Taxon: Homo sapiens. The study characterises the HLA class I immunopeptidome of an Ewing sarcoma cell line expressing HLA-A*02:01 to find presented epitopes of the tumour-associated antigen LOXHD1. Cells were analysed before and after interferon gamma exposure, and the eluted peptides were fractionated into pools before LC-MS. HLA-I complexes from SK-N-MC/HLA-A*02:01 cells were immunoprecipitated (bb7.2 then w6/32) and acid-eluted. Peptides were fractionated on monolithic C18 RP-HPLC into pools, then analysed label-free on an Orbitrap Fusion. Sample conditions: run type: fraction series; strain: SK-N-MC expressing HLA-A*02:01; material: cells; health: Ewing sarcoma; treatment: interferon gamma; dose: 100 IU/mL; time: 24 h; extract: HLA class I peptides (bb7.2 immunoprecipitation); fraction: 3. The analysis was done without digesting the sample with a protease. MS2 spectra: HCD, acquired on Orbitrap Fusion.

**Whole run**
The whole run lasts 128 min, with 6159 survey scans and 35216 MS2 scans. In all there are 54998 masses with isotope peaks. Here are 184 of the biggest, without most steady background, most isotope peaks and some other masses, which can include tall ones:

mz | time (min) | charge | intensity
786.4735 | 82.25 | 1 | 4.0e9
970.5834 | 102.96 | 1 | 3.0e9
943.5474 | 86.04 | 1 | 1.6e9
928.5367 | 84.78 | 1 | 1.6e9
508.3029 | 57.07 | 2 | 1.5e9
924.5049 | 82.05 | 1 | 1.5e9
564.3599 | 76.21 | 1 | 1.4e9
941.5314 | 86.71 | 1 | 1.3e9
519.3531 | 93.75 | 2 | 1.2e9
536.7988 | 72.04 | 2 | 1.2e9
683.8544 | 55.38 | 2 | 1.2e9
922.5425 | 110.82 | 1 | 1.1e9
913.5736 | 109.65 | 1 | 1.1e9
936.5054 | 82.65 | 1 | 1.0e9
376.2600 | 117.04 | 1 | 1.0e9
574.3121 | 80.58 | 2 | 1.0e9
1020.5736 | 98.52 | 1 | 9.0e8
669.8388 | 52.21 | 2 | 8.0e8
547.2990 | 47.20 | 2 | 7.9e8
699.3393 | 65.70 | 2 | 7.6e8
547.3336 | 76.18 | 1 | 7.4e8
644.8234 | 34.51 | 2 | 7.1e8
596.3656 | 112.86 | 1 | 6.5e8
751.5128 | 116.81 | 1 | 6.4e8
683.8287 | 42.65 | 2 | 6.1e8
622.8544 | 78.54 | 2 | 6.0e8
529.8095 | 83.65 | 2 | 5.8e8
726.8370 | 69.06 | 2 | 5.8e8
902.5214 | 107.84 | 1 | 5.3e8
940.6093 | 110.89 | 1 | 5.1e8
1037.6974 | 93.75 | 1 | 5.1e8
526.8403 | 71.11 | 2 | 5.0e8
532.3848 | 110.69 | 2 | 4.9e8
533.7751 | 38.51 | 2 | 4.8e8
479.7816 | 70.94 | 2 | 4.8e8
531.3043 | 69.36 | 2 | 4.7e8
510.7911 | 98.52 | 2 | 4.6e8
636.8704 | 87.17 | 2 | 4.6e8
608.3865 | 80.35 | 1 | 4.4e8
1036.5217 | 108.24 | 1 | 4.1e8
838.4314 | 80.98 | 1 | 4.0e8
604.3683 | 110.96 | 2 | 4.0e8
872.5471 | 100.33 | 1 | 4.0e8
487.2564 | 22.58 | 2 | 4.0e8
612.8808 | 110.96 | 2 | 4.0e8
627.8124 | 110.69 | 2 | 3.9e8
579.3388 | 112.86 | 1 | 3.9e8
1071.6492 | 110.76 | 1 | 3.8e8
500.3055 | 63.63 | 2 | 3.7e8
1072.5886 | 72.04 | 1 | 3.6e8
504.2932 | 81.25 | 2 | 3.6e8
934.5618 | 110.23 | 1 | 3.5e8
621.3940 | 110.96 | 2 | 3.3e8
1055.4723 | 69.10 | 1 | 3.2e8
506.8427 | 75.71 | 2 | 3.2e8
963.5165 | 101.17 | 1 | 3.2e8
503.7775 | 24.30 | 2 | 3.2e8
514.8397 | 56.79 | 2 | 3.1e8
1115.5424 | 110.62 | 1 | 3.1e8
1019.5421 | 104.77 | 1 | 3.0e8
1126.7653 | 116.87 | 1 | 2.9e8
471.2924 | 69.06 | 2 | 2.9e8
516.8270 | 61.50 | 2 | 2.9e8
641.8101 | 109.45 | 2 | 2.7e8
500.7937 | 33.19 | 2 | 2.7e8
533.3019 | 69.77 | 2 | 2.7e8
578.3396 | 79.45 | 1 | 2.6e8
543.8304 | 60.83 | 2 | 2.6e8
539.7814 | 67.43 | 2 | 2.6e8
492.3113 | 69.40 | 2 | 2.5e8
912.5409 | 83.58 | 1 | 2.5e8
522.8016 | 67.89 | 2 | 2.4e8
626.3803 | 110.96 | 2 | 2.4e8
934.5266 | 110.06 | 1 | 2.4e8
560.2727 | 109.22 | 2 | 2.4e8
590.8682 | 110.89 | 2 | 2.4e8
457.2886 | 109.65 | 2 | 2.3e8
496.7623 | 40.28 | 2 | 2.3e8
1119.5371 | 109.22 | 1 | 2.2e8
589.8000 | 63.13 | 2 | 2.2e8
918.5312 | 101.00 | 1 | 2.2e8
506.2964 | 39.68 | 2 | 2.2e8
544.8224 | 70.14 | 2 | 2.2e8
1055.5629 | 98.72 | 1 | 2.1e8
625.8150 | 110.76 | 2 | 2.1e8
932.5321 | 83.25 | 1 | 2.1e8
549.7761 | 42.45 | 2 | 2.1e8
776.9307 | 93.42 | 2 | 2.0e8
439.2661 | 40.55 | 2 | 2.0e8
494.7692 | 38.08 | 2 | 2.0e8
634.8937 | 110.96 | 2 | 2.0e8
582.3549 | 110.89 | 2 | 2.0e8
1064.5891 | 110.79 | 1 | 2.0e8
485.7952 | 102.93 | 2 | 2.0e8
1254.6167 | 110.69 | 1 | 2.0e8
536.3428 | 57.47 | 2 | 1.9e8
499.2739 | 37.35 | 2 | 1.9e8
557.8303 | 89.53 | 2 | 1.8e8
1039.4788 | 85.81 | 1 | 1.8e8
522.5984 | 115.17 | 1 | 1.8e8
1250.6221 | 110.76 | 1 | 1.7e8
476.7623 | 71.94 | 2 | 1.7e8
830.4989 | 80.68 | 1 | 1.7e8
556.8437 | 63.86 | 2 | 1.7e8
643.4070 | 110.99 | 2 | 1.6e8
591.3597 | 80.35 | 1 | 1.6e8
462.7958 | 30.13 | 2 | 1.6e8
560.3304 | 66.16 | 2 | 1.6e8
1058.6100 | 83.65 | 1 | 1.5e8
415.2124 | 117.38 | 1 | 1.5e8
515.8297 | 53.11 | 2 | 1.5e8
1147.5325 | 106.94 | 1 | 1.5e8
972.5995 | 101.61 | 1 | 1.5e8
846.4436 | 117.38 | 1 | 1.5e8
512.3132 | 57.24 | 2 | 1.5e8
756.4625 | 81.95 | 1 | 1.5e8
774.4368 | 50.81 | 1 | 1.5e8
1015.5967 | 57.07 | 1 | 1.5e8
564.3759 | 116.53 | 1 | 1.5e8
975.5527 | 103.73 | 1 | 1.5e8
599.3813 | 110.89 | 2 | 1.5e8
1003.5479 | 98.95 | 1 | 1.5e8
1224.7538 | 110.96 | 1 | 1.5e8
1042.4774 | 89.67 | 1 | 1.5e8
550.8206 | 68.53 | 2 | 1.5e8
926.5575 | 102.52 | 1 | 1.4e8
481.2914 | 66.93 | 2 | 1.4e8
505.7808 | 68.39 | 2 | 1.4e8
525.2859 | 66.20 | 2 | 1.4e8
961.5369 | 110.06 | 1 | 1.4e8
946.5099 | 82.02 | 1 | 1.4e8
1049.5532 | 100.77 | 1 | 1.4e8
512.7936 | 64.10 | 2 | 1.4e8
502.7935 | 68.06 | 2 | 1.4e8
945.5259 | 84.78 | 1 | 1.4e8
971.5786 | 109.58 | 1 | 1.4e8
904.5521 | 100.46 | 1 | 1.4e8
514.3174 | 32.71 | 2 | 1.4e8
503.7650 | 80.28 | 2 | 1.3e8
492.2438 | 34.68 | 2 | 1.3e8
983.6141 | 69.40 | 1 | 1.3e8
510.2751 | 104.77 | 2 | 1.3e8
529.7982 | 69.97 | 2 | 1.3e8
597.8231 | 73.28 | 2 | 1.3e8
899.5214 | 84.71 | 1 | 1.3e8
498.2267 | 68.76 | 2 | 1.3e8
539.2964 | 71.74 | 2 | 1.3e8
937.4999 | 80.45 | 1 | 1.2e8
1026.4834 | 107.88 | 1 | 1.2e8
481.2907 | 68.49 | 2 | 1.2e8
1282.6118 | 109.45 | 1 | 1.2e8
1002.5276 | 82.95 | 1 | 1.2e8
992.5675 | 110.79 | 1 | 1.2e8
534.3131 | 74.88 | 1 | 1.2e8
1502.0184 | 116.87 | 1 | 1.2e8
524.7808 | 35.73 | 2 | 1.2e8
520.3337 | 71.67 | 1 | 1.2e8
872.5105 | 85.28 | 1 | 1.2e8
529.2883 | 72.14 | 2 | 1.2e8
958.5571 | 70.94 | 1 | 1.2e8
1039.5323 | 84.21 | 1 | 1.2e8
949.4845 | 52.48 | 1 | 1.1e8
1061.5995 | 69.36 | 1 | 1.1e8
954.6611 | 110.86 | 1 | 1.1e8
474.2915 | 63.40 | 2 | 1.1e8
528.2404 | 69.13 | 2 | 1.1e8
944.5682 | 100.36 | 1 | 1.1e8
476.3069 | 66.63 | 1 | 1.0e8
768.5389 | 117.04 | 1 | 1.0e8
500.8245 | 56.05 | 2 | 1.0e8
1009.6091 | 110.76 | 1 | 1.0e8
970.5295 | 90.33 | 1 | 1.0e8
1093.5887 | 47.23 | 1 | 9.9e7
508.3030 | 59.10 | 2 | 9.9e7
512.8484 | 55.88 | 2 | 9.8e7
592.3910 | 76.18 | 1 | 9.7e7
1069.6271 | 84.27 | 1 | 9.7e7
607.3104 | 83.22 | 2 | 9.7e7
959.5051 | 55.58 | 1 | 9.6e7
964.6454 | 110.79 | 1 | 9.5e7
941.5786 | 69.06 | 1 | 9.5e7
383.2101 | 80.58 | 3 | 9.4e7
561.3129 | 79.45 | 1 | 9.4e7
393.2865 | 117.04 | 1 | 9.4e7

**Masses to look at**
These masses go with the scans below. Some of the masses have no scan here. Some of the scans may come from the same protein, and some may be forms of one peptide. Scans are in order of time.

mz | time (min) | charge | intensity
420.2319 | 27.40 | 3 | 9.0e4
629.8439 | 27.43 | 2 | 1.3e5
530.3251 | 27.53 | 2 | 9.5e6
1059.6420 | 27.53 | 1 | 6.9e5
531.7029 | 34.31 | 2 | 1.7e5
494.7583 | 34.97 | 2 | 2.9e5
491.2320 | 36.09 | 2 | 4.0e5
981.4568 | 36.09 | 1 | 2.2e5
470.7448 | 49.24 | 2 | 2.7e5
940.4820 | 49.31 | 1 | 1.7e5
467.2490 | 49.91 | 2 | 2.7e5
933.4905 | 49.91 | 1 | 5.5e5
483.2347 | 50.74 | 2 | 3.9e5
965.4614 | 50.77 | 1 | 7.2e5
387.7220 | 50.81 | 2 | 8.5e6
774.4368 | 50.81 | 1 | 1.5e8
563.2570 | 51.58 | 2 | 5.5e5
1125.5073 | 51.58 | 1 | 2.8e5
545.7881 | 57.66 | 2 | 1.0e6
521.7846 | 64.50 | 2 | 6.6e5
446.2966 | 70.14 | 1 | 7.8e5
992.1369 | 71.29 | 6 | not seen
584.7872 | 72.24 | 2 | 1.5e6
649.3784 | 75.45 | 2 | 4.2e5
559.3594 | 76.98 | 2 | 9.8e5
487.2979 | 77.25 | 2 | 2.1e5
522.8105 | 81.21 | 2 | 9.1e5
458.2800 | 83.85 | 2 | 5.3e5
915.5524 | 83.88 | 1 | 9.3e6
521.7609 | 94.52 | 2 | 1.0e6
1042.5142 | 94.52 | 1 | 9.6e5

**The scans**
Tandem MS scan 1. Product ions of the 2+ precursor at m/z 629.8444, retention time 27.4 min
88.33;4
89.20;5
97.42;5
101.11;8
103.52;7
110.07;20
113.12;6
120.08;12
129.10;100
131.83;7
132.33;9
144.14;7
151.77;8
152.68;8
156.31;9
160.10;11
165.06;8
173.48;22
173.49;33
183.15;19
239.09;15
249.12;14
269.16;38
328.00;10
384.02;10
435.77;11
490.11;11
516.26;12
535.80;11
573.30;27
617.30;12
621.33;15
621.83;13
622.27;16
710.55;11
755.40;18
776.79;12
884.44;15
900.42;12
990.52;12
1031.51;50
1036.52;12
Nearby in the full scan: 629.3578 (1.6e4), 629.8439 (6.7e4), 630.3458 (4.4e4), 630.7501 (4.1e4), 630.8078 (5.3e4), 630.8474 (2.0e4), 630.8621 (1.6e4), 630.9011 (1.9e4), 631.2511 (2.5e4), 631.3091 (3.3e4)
Call: KVFEEKTQHL
Match probability: 90%
Peaks accounted for:
y2: 269.16
y6: 755.40
y7: 884.44
y8: 1031.51
y8^2: 516.26
b8: 990.52
a1: 101.11
precursor-17^2: 621.33
imm H: 110.07
imm F: 120.08

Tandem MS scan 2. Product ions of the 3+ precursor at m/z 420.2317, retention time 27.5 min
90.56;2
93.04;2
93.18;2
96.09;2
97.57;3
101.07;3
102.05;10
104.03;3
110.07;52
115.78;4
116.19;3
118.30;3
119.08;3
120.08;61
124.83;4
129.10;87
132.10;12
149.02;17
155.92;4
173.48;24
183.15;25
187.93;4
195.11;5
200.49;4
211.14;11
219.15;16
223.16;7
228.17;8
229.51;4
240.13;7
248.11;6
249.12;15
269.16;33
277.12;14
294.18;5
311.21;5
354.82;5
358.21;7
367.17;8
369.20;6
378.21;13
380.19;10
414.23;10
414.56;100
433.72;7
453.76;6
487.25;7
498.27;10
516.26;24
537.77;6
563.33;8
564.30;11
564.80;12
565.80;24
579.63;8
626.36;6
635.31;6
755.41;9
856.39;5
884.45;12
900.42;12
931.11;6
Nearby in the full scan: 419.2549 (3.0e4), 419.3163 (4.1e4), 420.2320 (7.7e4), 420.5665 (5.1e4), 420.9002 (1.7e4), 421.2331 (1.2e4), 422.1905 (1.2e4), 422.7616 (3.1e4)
The same neutral mass as scan 1, at another charge and at about the same time. Recurring here: scan 1's y2, y6, y7 and y8^2.
Call: KVFEEKTQHL
Match probability: 99%
Peaks accounted for:
y1: 132.10
y2: 269.16
y4: 498.27
y5: 626.36
y6: 755.41
y6^2: 378.21
y7: 884.45
y8^2: 516.26
y9^2: 565.80
b2: 228.17
b9^2: 564.30
y3-17: 380.19
y6-18^2: 369.20
y7-18^2: 433.72
b2-17: 211.14
b3-17: 358.21
b4-17: 487.25
precursor-18^3: 414.23
precursor-17^3: 414.56
internal FE-28: 249.12
internal FE: 277.12
internal TQH: 367.17
imm Q: 101.07
imm E: 102.05
imm H: 110.07
imm F: 120.08
b9^2 M+1: 564.80

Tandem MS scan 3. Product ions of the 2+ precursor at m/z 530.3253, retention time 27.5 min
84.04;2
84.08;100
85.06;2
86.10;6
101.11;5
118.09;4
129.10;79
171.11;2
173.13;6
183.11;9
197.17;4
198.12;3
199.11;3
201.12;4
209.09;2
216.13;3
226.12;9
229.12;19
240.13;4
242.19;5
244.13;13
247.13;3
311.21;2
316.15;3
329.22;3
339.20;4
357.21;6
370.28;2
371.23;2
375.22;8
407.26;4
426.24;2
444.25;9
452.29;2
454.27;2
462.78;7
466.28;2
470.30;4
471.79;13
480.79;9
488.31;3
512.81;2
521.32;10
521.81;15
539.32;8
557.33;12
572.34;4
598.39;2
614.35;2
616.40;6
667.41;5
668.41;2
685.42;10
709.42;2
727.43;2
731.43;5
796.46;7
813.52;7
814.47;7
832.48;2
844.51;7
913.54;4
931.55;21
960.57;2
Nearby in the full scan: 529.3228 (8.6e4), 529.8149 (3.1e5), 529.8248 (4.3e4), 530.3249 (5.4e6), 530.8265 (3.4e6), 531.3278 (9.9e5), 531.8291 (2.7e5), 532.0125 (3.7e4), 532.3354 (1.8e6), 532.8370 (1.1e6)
Call: KSLDKLKEV
Match probability: 99%
Peaks accounted for:
y1: 118.09
y2: 247.13
y3: 375.22
y4: 488.31
y5: 616.40
y6: 731.43
y7: 844.51
y8: 931.55
y8^2: 466.28
b2: 216.13
b3: 329.22
b4: 444.25
b5: 572.34
b6: 685.42
b7: 813.52
b7^2: 407.26
b8^2: 471.79
y2-18: 229.12
y3-18: 357.21
y4-18: 470.30
y5-18: 598.39
y8-18: 913.54
b2-18: 198.12
b2-17: 199.11
b3-18: 311.21
b4-18: 426.24
b6-18: 667.41
b8-18^2: 462.78
a1: 101.11
precursor-18^2: 521.32
precursor-17^2: 521.81
internal SLD: 316.15
internal KLK: 370.28
internal LKE: 371.23
imm E-18: 84.04
imm K-17: 84.08
imm L/I: 86.10

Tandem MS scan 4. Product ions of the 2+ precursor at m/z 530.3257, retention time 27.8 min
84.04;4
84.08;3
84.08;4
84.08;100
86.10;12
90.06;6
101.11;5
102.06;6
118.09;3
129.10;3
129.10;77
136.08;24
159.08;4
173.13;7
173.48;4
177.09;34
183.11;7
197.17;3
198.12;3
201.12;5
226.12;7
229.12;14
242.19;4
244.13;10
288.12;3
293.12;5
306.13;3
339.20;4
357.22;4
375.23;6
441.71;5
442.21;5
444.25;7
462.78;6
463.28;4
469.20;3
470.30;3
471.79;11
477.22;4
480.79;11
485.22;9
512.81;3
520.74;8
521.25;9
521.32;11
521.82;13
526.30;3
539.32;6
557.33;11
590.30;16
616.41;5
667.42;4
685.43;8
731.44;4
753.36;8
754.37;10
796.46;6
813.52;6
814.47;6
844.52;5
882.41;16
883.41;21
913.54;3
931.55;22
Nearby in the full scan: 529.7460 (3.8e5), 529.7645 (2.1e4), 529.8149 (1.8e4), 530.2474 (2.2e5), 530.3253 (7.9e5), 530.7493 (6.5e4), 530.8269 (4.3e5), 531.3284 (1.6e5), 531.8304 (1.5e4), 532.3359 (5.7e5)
Same precursor as scan 3 and at about the same time. The peaks in common include that scan's b7, b8^2, y1, y3, y5, y6, y7 and y8.
Call: KSLDKLKEV
Match probability: 99%
Peaks accounted for:
y1: 118.09
y3: 375.23
y5: 616.41
y6: 731.44
y7: 844.52
y8: 931.55
b4: 444.25
b6: 685.43
b7: 813.52
b8^2: 471.79
y2-18: 229.12
y3-18: 357.22
y4-18: 470.30
y8-18: 913.54
b2-18: 198.12
b6-18: 667.42
b8-18^2: 462.78
b8-17^2: 463.28
a1: 101.11
precursor-18^2: 521.32
precursor-17^2: 521.82
imm E-18: 84.04
imm K-17: 84.08
imm L/I: 86.10
imm E: 102.06
Probable co-eluting peptide: KM(+15.99)SNIYESA (2+), giving y1 90.06, y2 177.09, y3 306.13, y4 469.20, b4 477.22, b5 590.30, b6 753.36, b7 882.41

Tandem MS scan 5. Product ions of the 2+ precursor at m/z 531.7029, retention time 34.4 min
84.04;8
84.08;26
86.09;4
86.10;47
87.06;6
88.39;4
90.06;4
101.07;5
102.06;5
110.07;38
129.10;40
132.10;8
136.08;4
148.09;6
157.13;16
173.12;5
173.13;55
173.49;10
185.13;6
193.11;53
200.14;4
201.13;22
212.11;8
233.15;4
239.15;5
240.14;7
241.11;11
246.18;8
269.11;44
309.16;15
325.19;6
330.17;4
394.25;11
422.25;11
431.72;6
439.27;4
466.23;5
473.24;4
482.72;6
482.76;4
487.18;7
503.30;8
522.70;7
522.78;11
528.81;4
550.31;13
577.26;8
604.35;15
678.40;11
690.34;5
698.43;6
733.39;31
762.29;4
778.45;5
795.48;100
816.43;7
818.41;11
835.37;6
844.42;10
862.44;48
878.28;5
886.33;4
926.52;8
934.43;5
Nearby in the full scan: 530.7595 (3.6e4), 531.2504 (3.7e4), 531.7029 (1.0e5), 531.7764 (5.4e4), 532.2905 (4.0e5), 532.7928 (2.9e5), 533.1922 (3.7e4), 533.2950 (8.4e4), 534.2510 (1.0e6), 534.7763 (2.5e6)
Call: none found

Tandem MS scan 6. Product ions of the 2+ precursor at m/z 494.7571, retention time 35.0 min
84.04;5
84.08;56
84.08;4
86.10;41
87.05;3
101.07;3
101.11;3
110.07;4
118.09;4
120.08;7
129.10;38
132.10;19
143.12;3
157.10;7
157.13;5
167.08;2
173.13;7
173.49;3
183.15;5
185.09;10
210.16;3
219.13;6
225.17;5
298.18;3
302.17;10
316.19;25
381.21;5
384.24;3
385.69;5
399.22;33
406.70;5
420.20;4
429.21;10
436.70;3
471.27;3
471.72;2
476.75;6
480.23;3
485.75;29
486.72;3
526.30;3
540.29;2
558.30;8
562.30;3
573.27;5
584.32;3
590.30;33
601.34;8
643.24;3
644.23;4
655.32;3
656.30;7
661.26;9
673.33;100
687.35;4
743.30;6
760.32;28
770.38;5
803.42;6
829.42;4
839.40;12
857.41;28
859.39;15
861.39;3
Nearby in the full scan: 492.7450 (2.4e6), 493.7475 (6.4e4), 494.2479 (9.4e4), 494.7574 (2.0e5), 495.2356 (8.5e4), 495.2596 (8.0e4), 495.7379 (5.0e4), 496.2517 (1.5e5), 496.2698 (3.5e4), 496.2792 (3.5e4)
Call: RLNSSDPSL
Match probability: 99%
Peaks accounted for:
y1: 132.10
y2: 219.13
y3: 316.19
b3: 384.24
b4: 471.27
b5: 558.30
b6: 673.33
b7: 770.38
b7^2: 385.69
b8: 857.41
b8^2: 429.21
y3-18: 298.18
b5-18: 540.29
b6-18: 655.32
b6-17: 656.30
b8-18: 839.40
b8-18^2: 420.20
a8: 829.42
precursor-18^2: 485.75
internal PS-28: 157.10
internal PS-18: 167.08
internal PS: 185.09
imm L/I: 86.10
imm N: 87.05

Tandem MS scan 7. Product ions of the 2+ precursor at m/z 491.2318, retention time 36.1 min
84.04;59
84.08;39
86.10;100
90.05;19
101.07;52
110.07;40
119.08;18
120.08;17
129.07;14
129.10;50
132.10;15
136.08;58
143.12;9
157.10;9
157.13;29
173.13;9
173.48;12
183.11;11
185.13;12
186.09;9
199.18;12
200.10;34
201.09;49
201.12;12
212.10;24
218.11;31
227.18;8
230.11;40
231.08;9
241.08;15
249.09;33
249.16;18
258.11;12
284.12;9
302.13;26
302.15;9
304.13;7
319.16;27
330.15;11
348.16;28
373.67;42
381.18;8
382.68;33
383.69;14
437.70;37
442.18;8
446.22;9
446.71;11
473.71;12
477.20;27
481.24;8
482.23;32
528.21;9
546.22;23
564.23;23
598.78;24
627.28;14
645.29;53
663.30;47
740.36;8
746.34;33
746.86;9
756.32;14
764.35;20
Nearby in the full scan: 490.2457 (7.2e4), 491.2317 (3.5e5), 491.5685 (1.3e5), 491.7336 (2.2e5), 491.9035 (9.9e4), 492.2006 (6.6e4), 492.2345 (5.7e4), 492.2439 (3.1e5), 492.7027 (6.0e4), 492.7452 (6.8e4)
Call: M(+15.99)TVESVTQA
Match probability: 99%
Peaks accounted for:
y1: 90.05
y2: 218.11
y3: 319.16
b2: 249.09
b3: 348.16
b4: 477.20
b5: 564.23
b6: 663.30
b7: 764.35
y2-18: 200.10
y2-17: 201.09
y3-17: 302.13
b2-18: 231.08
b3-18: 330.15
b5-18: 546.22
b6-18: 645.29
b7-18: 746.34
precursor-18^2: 482.23
imm E-18: 84.04
imm Q: 101.07

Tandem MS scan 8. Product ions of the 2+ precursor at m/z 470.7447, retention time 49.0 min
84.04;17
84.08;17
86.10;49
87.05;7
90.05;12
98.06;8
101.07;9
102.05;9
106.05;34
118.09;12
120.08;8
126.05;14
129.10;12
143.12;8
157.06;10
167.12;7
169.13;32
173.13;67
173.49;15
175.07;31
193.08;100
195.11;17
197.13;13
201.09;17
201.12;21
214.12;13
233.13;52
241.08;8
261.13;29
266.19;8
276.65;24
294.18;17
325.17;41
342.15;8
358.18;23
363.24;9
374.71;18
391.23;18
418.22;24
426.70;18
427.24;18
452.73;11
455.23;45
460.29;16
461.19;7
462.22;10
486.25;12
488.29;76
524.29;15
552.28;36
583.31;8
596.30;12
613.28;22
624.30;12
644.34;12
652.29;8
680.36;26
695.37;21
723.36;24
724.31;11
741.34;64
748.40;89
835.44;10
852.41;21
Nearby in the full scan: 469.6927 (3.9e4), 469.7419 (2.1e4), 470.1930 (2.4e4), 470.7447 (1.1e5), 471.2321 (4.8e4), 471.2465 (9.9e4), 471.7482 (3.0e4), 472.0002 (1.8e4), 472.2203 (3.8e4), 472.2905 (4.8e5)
Call: M(+15.99)LPPPPVSS
Match probability: 99%
Peaks accounted for:
y1: 106.05
y2: 193.08
y5: 486.25
y6: 583.31
y7: 680.36
b2: 261.13
b3: 358.18
b4: 455.23
b5: 552.28
b7: 748.40
b8: 835.44
y2-18: 175.07
b2-64: 197.13
b3-64: 294.18
b4-64: 391.23
b5-64: 488.29
a2: 233.13
a4: 427.24
a5: 524.29
imm L/I: 86.10

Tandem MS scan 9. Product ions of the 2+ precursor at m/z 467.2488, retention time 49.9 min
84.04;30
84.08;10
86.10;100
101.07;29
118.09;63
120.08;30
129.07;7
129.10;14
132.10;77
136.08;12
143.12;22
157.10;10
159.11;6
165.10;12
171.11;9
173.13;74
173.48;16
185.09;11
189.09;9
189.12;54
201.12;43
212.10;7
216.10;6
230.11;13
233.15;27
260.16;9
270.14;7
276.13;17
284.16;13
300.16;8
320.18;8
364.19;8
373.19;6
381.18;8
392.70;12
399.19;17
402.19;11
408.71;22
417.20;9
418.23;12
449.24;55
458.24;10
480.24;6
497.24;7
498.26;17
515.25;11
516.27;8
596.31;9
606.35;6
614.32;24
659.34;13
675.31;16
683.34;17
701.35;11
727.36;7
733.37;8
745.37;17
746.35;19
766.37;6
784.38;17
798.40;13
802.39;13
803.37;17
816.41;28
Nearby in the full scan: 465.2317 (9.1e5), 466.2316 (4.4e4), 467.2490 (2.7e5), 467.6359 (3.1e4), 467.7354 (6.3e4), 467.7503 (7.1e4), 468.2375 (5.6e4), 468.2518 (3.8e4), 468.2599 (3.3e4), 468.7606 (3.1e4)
Call: TVESVTQAV
Match probability: 99%
Peaks accounted for:
y1: 118.09
y2: 189.12
y4: 418.23
y7: 733.37
b2: 201.12
b4: 417.20
b5: 516.27
b7: 745.37
b8: 816.41
y2-18: 171.11
y3-17: 300.16
b4-18: 399.19
b5-18: 498.26
b7-18: 727.36
b8-18: 798.40
a2: 173.13
precursor-18^2: 458.24
imm E-18: 84.04
imm Q: 101.07

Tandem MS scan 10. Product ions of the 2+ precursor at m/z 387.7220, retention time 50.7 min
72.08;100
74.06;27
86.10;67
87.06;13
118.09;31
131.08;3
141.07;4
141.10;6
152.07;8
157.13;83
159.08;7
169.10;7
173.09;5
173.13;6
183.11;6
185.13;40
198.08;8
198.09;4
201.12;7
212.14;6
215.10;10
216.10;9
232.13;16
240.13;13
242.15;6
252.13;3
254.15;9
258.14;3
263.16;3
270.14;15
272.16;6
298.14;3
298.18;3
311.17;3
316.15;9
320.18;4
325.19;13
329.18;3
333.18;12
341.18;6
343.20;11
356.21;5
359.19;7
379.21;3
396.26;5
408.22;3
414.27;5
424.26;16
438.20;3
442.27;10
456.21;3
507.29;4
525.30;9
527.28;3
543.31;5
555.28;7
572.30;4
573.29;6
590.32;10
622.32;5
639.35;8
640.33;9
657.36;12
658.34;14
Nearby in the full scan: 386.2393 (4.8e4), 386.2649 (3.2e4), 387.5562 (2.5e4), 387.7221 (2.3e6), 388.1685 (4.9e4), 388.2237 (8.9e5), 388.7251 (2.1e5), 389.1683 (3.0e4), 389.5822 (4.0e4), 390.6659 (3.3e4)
Call: ALGTVTNV
Match probability: 95%
Peaks accounted for:
y1: 118.09
y2: 232.13
y3: 333.18
y6: 590.32
b2: 185.13
b3: 242.15
b4: 343.20
b5: 442.27
b6: 543.31
b7: 657.36
y2-17: 215.10
y3-17: 316.15
y6-18: 572.30
y6-17: 573.29
b4-18: 325.19
b5-18: 424.26
b6-18: 525.30
b7-18: 639.35
b7-17: 640.33
a2: 157.13
a5: 414.27
precursor-17^2: 379.21
internal GT-28: 131.08
internal GT-18: 141.07
internal GT: 159.08
internal TV-28: 173.13
internal TV-18: 183.11
internal TN-18: 198.09
internal TV: 201.12
internal TN: 216.10
internal GTV-18: 240.13
internal LGT-18: 254.15
internal GTV: 258.14
internal LGT: 272.16
internal GTVT: 359.19
imm V: 72.08
imm T: 74.06
imm L/I: 86.10
imm N: 87.06

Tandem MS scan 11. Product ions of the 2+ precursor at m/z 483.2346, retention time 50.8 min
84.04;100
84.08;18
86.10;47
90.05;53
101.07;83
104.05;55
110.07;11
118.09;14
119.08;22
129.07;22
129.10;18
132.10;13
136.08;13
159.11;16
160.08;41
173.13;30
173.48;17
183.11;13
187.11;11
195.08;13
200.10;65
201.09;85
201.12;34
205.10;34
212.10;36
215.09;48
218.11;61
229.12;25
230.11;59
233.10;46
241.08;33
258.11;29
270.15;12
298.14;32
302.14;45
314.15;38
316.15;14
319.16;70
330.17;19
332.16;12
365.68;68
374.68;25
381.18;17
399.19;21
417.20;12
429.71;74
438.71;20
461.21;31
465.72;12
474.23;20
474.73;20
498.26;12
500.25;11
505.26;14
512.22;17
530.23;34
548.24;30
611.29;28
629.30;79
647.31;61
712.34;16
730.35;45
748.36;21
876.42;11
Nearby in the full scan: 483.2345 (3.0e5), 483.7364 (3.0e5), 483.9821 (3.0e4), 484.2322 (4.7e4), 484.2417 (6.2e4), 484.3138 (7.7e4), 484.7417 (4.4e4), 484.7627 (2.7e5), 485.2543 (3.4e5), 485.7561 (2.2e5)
Compared with scan 7, the neutral mass is about 15.99 Da lighter. Shared peaks include scan 7's y1, y2 and y3. Shifted by that mass: that scan's b2 to 233.10, b3 to 332.16, b4 to 461.21, b5 to 548.24, b6 to 647.31.
Call: MTVESVTQA
Match probability: 99%
Peaks accounted for:
y1: 90.05
y2: 218.11
y3: 319.16
y5: 505.26
b2: 233.10
b3: 332.16
b4: 461.21
b5: 548.24
b6: 647.31
b7: 748.36
b8: 876.42
y2-18: 200.10
y2-17: 201.09
y3-17: 302.14
b2-18: 215.09
b3-18: 314.15
b5-18: 530.23
b6-18: 629.30
b7-18: 730.35
a2: 205.10
precursor-18^2: 474.23
internal SV-28: 159.11
internal TV-28: 173.13
internal TV-18: 183.11
internal SV: 187.11
internal TV: 201.12
internal TQ-18: 212.10
internal VE: 229.12
internal TQ: 230.11
internal VES-18: 298.14
internal VES: 316.15
internal TVE: 330.17
internal TVES: 417.20
imm E-18: 84.04
imm Q: 101.07
imm M: 104.05

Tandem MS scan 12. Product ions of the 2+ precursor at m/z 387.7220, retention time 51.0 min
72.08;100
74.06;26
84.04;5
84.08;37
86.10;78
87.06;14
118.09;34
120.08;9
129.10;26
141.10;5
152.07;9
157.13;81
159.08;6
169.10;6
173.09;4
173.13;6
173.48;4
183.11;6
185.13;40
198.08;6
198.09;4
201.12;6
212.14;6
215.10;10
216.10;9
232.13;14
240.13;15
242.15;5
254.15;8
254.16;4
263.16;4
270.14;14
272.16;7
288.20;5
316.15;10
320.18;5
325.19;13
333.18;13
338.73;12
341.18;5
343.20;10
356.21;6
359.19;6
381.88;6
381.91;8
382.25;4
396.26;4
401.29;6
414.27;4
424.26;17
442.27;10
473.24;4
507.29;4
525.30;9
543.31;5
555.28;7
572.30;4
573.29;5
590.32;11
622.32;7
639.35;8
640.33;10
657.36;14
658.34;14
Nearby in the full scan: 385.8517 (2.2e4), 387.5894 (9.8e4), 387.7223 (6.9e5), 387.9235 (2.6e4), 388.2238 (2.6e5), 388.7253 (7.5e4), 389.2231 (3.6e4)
Same precursor as scan 10 and at about the same time. Shared peaks include that scan's b4, b5, b6, b7, y1, y2, y3 and y6.
Call: ALGTVTNV
Match probability: 95%
Peaks accounted for:
y1: 118.09
y2: 232.13
y3: 333.18
y6: 590.32
b2: 185.13
b3: 242.15
b4: 343.20
b5: 442.27
b6: 543.31
b7: 657.36
y2-17: 215.10
y3-17: 316.15
y6-18: 572.30
y6-17: 573.29
b4-18: 325.19
b5-18: 424.26
b6-18: 525.30
b7-18: 639.35
b7-17: 640.33
a2: 157.13
a5: 414.27
internal GT: 159.08
internal TV-28: 173.13
internal TV-18: 183.11
internal TN-18: 198.09
internal TV: 201.12
internal TN: 216.10
internal LGT-18: 254.15
internal LGT: 272.16
internal GTVT: 359.19
imm V: 72.08
imm T: 74.06
imm L/I: 86.10
imm N: 87.06

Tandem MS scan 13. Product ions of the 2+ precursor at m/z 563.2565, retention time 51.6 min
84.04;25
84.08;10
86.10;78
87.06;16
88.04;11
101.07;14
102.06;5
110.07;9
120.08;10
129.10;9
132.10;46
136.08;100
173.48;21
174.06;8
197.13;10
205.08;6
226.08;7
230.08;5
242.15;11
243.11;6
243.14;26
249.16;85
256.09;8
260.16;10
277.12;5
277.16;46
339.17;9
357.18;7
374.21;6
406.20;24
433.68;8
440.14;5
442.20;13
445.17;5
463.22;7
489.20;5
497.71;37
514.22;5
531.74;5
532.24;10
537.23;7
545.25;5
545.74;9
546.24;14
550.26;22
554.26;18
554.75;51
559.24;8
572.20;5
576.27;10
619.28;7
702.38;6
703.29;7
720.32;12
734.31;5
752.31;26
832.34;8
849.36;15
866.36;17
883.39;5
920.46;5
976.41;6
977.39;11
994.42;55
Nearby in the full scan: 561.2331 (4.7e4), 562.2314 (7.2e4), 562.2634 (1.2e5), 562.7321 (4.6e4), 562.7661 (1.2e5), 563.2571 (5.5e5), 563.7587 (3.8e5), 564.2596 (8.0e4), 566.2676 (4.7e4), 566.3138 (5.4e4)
Call: YLEGSSDNQL
Match probability: 99%
Peaks accounted for:
y1: 132.10
y2: 260.16
y3: 374.21
y5: 576.27
y7: 720.32
y8: 849.36
b2: 277.16
b3: 406.20
b4: 463.22
b5: 550.26
b7: 752.31
b8: 866.36
b9: 994.42
y2-18: 242.15
y2-17: 243.14
y3-17: 357.18
y5-17: 559.24
y7-17: 703.29
y8-17: 832.34
b5-18: 532.24
b6-18: 619.28
b7-18: 734.31
b9-18: 976.41
b9-17: 977.39
a2: 249.16
precursor-18^2: 554.26
precursor-17^2: 554.75
internal DN: 230.08
internal NQ: 243.11
internal SDNQ: 445.17
imm E-18: 84.04
imm L/I: 86.10
imm N: 87.06
imm D: 88.04
imm Q: 101.07
imm E: 102.06
imm Y: 136.08

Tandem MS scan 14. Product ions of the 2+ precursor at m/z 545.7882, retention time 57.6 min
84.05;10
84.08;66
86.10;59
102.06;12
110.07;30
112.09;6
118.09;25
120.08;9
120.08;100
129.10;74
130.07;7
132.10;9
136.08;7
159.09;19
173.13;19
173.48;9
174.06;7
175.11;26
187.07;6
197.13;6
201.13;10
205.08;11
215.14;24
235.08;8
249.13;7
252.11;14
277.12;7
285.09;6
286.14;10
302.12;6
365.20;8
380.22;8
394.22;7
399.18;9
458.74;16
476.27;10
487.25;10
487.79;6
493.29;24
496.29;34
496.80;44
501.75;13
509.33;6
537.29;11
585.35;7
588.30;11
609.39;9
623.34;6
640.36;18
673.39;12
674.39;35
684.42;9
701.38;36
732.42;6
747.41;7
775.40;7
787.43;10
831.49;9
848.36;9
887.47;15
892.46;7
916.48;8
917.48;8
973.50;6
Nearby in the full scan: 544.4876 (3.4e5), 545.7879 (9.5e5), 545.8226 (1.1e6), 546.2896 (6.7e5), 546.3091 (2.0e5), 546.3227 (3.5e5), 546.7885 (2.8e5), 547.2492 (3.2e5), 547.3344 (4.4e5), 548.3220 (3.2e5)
Call: KLNHFFEGV
Match probability: 99%
Peaks accounted for:
y1: 118.09
y2: 175.11
b4: 493.29
b5: 640.36
b6: 787.43
b6^2: 394.22
b7: 916.48
b7^2: 458.74
b8: 973.50
b8^2: 487.25
y3-18: 286.14
b4-17: 476.27
b5-17: 623.34
precursor-17^2: 537.29
internal LNH: 365.20
internal NHF: 399.18
imm E-18: 84.05
imm K-17: 84.08
imm L/I: 86.10
imm E: 102.06
imm H: 110.07
imm F: 120.08
b7 M+1: 917.48

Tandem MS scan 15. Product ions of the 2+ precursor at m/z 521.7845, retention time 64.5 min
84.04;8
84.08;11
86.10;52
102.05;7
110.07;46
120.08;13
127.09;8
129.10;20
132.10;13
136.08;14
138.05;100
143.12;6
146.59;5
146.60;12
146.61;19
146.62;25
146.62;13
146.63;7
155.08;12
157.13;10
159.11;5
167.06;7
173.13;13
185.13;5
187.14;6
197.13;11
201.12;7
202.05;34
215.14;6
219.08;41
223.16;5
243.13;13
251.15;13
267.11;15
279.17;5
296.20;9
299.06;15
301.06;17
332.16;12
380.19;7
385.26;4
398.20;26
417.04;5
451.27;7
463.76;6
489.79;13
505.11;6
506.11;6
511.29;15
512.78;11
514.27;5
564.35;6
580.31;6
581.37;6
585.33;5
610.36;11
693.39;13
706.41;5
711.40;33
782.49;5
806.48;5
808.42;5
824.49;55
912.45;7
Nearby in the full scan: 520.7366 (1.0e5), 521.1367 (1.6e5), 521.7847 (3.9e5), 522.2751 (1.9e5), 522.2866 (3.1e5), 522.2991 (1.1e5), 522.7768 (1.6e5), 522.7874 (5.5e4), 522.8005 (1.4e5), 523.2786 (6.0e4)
Call: AM(+15.99)LTVLHEI
Match probability: 99%
Peaks accounted for:
y1: 132.10
y3: 398.20
y4: 511.29
y5: 610.36
y6: 711.40
y7: 824.49
b2: 219.08
b3: 332.16
y2-18: 243.13
y3-18: 380.19
y6-18: 693.39
y7-18: 806.48
b2-64: 155.08
b5-18: 514.27
b6-64: 581.37
precursor-64^2: 489.79
precursor-18^2: 512.78
internal TVLH: 451.27
imm E-18: 84.04
imm L/I: 86.10
imm E: 102.05
imm H: 110.07

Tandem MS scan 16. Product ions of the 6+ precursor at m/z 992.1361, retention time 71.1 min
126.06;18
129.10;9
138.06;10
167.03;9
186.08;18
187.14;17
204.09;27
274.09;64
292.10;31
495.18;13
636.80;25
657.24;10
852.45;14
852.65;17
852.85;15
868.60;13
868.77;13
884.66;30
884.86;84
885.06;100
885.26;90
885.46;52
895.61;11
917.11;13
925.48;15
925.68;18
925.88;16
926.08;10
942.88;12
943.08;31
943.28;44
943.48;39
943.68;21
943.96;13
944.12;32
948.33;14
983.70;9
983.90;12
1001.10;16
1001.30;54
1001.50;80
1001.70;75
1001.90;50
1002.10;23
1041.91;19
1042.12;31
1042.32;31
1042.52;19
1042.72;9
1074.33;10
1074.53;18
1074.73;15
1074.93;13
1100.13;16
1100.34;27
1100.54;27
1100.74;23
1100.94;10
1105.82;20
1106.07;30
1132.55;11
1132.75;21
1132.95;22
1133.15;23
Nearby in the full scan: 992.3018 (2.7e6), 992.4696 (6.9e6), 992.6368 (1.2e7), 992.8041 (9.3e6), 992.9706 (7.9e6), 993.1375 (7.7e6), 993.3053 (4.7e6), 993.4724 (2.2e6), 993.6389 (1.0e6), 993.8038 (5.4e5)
Call: not identified

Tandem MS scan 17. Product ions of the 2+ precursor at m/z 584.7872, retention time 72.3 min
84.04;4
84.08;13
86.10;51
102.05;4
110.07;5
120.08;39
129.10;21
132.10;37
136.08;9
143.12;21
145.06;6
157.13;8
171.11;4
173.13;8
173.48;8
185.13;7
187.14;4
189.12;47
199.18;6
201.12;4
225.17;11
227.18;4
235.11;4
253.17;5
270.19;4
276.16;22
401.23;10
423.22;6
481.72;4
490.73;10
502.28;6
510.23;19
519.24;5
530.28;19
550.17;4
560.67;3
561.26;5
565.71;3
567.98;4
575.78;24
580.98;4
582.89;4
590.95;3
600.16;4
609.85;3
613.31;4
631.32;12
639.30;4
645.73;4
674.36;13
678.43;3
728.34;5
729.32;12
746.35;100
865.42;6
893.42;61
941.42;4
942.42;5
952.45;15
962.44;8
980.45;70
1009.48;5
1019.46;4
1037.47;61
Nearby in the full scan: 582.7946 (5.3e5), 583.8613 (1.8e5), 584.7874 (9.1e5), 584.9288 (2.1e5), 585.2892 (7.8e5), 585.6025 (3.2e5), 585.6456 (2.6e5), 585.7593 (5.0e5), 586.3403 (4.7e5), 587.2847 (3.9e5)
Call: RLMETDFSGL
Match probability: 99%
Peaks accounted for:
y1: 132.10
y2: 189.12
y3: 276.16
y4: 423.22
y6: 639.30
b2: 270.19
b3: 401.23
b4: 530.28
b5: 631.32
b6: 746.35
b7: 893.42
b8: 980.45
b8^2: 490.73
b9: 1037.47
b9^2: 519.24
y2-18: 171.11
b2-17: 253.17
b5-18: 613.31
b6-18: 728.34
b6-17: 729.32
b8-18: 962.44
b8-18^2: 481.72
b9-18: 1019.46
b9-18^2: 510.23
a4: 502.28
a7: 865.42
a8: 952.45
a9: 1009.48
precursor-18^2: 575.78
internal SG: 145.06
internal FS: 235.11
imm E-18: 84.04
imm L/I: 86.10
imm E: 102.05
imm F: 120.08

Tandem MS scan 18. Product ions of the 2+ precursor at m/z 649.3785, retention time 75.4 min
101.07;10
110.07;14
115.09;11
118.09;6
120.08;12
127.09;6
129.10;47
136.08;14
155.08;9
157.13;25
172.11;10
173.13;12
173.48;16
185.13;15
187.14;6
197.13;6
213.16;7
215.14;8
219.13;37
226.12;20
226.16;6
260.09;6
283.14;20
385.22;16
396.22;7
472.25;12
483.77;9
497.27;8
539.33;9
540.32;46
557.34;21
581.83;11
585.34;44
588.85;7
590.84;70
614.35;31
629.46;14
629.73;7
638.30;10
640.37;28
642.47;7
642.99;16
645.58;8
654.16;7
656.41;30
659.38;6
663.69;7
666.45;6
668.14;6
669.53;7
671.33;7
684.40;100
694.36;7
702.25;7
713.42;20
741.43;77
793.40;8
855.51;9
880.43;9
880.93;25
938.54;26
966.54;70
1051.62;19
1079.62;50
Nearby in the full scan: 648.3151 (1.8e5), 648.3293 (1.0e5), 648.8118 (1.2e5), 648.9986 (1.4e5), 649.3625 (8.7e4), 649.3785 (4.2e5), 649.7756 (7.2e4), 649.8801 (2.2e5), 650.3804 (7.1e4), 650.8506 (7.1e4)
Call: RLDSIVGPQLTV
Match probability: 99%
Peaks accounted for:
y1: 118.09
y2: 219.13
y6: 614.35
y7: 713.42
b3: 385.22
b4: 472.25
b5: 585.34
b6: 684.40
b7: 741.43
b9: 966.54
b9^2: 483.77
b10: 1079.62
b10^2: 540.32
b11^2: 590.84
b11-18^2: 581.83
a5: 557.34
a6: 656.41
a9: 938.54
a10: 1051.62
precursor-18^2: 640.37
internal GP-28: 127.09
internal GP: 155.08
internal LT-28: 187.14
internal LT-18: 197.13
internal IV: 213.16
internal LT: 215.14
internal PQ: 226.12
internal GPQ: 283.14
internal GPQL: 396.22
imm Q: 101.07

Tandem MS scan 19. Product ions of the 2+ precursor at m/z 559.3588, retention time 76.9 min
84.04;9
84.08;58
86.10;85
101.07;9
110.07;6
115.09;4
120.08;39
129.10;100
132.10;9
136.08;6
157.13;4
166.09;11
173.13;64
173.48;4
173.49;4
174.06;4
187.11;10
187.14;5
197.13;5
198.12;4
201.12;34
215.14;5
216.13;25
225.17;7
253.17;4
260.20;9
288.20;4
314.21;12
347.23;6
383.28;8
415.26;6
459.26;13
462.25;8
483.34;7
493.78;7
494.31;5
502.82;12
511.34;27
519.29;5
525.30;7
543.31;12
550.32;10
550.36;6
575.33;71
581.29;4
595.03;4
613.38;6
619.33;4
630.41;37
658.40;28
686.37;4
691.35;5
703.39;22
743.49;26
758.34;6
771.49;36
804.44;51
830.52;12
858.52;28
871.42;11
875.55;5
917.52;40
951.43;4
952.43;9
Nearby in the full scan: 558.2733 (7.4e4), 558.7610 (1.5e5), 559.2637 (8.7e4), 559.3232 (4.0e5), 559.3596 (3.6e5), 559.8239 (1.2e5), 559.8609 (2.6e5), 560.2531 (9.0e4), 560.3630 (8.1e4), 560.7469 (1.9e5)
Call: RLIQFISKL
Match probability: 99%
Peaks accounted for:
y1: 132.10
y2: 260.20
y3: 347.23
b3: 383.28
b4: 511.34
b5: 658.40
b6: 771.49
b7: 858.52
b2-17: 253.17
b4-17: 494.31
a4: 483.34
a5: 630.41
a6: 743.49
a7: 830.52
imm Q-17: 84.04
imm K-17: 84.08
imm L/I: 86.10
imm Q: 101.07
imm F: 120.08

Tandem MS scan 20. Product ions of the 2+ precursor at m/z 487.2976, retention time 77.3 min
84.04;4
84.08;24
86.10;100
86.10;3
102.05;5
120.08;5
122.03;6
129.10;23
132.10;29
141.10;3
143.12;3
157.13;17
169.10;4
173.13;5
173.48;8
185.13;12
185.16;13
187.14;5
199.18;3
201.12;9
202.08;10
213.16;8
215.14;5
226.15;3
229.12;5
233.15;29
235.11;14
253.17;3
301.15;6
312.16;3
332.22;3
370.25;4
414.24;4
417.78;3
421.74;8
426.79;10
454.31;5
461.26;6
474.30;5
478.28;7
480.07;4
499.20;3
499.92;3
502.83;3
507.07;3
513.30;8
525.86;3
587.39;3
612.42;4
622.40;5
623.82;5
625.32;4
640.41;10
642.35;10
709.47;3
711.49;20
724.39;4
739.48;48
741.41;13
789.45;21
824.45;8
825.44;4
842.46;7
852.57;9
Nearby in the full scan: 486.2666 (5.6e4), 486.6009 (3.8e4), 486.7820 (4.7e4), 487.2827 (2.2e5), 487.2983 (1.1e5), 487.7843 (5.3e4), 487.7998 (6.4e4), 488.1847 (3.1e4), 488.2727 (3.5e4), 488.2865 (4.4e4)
Call: ALLRVSVLC
Match probability: 99%
Peaks accounted for:
y1: 122.03
y2: 235.11
b2: 185.13
b4: 454.31
b6: 640.41
b7: 739.48
b7^2: 370.25
b8: 852.57
b8^2: 426.79
b6-18: 622.40
b8-18^2: 417.78
a2: 157.13
a6: 612.42
a7: 711.49
imm L/I: 86.10
Probable co-eluting peptide: VLSNVEVTL (2+), giving y1 132.10, b2 213.16, y2 233.15, y3 332.22, b4 414.24, y4 461.26, b5 513.30, b6 642.35, b7 741.41, b8 842.46

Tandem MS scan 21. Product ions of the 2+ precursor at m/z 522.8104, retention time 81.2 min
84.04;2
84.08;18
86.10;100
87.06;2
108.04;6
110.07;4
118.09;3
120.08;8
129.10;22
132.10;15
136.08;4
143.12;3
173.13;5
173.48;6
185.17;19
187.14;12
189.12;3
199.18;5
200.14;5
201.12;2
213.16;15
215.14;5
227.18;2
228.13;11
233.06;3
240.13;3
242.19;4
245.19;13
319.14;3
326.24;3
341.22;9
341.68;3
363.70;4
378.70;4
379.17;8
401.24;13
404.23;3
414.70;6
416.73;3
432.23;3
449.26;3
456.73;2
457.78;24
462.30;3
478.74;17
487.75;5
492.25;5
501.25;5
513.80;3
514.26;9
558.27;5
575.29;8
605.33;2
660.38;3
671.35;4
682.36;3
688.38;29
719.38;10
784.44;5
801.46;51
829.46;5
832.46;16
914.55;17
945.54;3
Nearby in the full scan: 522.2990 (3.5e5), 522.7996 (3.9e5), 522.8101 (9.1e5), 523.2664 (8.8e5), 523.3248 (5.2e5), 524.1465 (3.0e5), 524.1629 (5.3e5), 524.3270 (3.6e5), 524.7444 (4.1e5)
Call: VLINLLKEC
Match probability: 99%
Peaks accounted for:
y3: 379.17
y4: 492.25
y5: 605.33
y6: 719.38
y7: 832.46
y7^2: 416.73
y8: 945.54
b2: 213.16
b3: 326.24
b8^2: 462.30
y2-18: 233.06
a2: 185.17
precursor-18^2: 513.80
internal LIN: 341.22
imm E-18: 84.04
imm K-17: 84.08
imm L/I: 86.10
imm N: 87.06
Probable co-eluting peptide: KQFGNILIL (2+), giving y1 132.10, y2 245.19, b3 404.23, b5 575.29, b6 688.38, b7 801.46, b8 914.55

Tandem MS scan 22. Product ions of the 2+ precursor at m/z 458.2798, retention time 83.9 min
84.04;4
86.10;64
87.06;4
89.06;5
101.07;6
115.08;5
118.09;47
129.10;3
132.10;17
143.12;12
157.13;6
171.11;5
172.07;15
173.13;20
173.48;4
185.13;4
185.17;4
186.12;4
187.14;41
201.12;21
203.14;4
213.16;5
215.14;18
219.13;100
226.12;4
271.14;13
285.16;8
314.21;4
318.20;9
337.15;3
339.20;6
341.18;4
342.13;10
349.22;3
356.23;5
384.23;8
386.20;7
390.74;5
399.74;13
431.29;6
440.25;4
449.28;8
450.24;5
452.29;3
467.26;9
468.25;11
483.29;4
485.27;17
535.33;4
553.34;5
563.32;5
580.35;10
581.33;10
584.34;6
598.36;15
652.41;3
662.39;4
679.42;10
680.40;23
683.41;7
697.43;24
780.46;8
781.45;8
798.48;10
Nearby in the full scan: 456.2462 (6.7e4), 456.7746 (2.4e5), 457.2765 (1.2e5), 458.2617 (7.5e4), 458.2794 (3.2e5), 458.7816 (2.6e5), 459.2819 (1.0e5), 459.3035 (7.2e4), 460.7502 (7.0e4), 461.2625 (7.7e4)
Call: TLGNVLVTV
Match probability: 99%
Peaks accounted for:
y1: 118.09
y2: 219.13
y3: 318.20
y4: 431.29
b2: 215.14
b4: 386.20
b5: 485.27
b6: 598.36
b7: 697.43
b8: 798.48
y2-18: 201.12
y7-18: 683.41
b5-18: 467.26
b5-17: 468.25
b6-18: 580.35
b6-17: 581.33
b7-18: 679.42
b7-17: 680.40
b8-18: 780.46
b8-17: 781.45
a2: 187.14
precursor-18^2: 449.28
internal LG-28: 143.12
internal LG: 171.11
internal GN: 172.07
internal VL-28: 185.17
internal VL: 213.16
internal GNV: 271.14
internal LGN: 285.16
internal LVT: 314.21
internal LGNV: 384.23
imm L/I: 86.10
imm N: 87.06

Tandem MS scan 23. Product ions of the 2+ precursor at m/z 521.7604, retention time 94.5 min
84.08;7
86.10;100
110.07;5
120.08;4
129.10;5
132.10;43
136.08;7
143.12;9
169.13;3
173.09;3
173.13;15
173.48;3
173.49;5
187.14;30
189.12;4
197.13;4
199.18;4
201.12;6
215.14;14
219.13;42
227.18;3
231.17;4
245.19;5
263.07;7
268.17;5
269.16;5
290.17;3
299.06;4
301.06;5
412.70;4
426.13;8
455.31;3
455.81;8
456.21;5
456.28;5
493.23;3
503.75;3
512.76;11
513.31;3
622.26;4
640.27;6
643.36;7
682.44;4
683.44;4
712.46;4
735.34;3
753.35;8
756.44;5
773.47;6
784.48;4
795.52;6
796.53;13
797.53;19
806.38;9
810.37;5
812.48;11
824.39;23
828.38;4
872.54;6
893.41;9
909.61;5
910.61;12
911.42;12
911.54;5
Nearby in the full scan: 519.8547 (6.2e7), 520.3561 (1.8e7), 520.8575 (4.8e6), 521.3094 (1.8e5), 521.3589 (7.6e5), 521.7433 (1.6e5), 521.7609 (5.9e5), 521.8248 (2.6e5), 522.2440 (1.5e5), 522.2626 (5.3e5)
Call: TLYDM(+15.99)LASI
Match probability: 99%
Peaks accounted for:
y1: 132.10
y2: 219.13
y3: 290.17
y7: 828.38
b2: 215.14
b4: 493.23
b5: 640.27
b6: 753.35
b7: 824.39
b8: 911.42
y2-18: 201.12
y7-18: 810.37
b2-18: 197.13
b5-18: 622.26
b6-18: 735.34
b7-18: 806.38
b8-18: 893.41
a2: 187.14
precursor-18^2: 512.76
internal DM(+15.99): 263.07
internal YDM(+15.99): 426.13
imm L/I: 86.10
imm Y: 136.08

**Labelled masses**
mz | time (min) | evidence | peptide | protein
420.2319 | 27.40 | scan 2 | KVFEEKTQHL | DDX20
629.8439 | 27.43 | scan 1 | KVFEEKTQHL | DDX20
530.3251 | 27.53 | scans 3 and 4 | KSLDKLKEV | APOL1
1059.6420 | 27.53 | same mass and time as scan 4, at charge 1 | KSLDKLKEV | APOL1
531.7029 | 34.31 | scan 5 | unassigned | -
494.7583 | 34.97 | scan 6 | RLNSSDPSL | DDX20
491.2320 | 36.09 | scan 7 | M(+15.99)TVESVTQA | PSMA5
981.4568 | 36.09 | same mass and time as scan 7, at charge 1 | M(+15.99)TVESVTQA | PSMA5
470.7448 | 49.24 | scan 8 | M(+15.99)LPPPPVSS | AFF1
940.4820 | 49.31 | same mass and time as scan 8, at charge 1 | M(+15.99)LPPPPVSS | AFF1
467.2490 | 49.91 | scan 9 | TVESVTQAV | PSMA5
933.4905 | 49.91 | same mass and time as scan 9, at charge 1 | TVESVTQAV | PSMA5
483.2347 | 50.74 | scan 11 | MTVESVTQA | PSMA5
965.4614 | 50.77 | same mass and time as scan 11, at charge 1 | MTVESVTQA | PSMA5
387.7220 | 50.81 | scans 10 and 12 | ALGTVTNV | ASCC3
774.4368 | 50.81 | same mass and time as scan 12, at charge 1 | ALGTVTNV | ASCC3
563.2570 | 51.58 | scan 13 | YLEGSSDNQL | DDX20
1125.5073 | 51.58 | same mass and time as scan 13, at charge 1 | YLEGSSDNQL | DDX20
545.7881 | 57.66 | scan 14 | KLNHFFEGV | EXOC1
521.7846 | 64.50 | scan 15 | AM(+15.99)LTVLHEI | ASCC3
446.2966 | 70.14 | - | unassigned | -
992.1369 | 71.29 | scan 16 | unassigned | -
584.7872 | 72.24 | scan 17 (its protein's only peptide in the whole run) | RLMETDFSGL | IGSF10 (rests on one peptide)
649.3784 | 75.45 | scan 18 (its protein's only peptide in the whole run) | RLDSIVGPQLTV | CCZ1 (rests on one peptide)
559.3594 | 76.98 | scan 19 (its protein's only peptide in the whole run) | RLIQFISKL | PCNX4 (rests on one peptide)
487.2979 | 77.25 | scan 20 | ALLRVSVLC | APOL1
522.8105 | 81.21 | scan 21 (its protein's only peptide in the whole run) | VLINLLKEC | CMC2 (rests on one peptide)
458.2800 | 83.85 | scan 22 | TLGNVLVTV | EXOC1
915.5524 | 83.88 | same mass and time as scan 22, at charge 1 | TLGNVLVTV | EXOC1
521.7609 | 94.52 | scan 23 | TLYDM(+15.99)LASI | ASCC3
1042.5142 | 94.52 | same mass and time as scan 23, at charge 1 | TLYDM(+15.99)LASI | ASCC3

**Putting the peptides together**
- Scans 1, 2, 6 and 13: 3 peptides of Probable ATP-dependent RNA helicase DDX20 (DDX20, Q9UHI6). These scans cover residues 265-273, 291-300 and 673-682 of its 824 residues.
- Scans 3, 4 and 20: 2 peptides of Apolipoprotein L1 (APOL1, O14791). These scans cover residues 5-13 and 246-254 of its 398 residues.
- Scans 7, 9 and 11: 2 peptides of Proteasome subunit alpha type-5 (PSMA5, P28066). These scans cover residues 107-116 of its 241 residues.
- Scans 10, 12, 15 and 23: 3 peptides of Activating signal cointegrator 1 complex subunit 3 (ASCC3, Q8N3C0). These scans cover residues 250-258, 509-517 and 903-910 of its 2202 residues.
- Scans 14 and 22: 2 peptides of Exocyst complex component 1 (EXOC1, Q9NV70). These scans cover residues 635-643 and 777-785 of its 894 residues.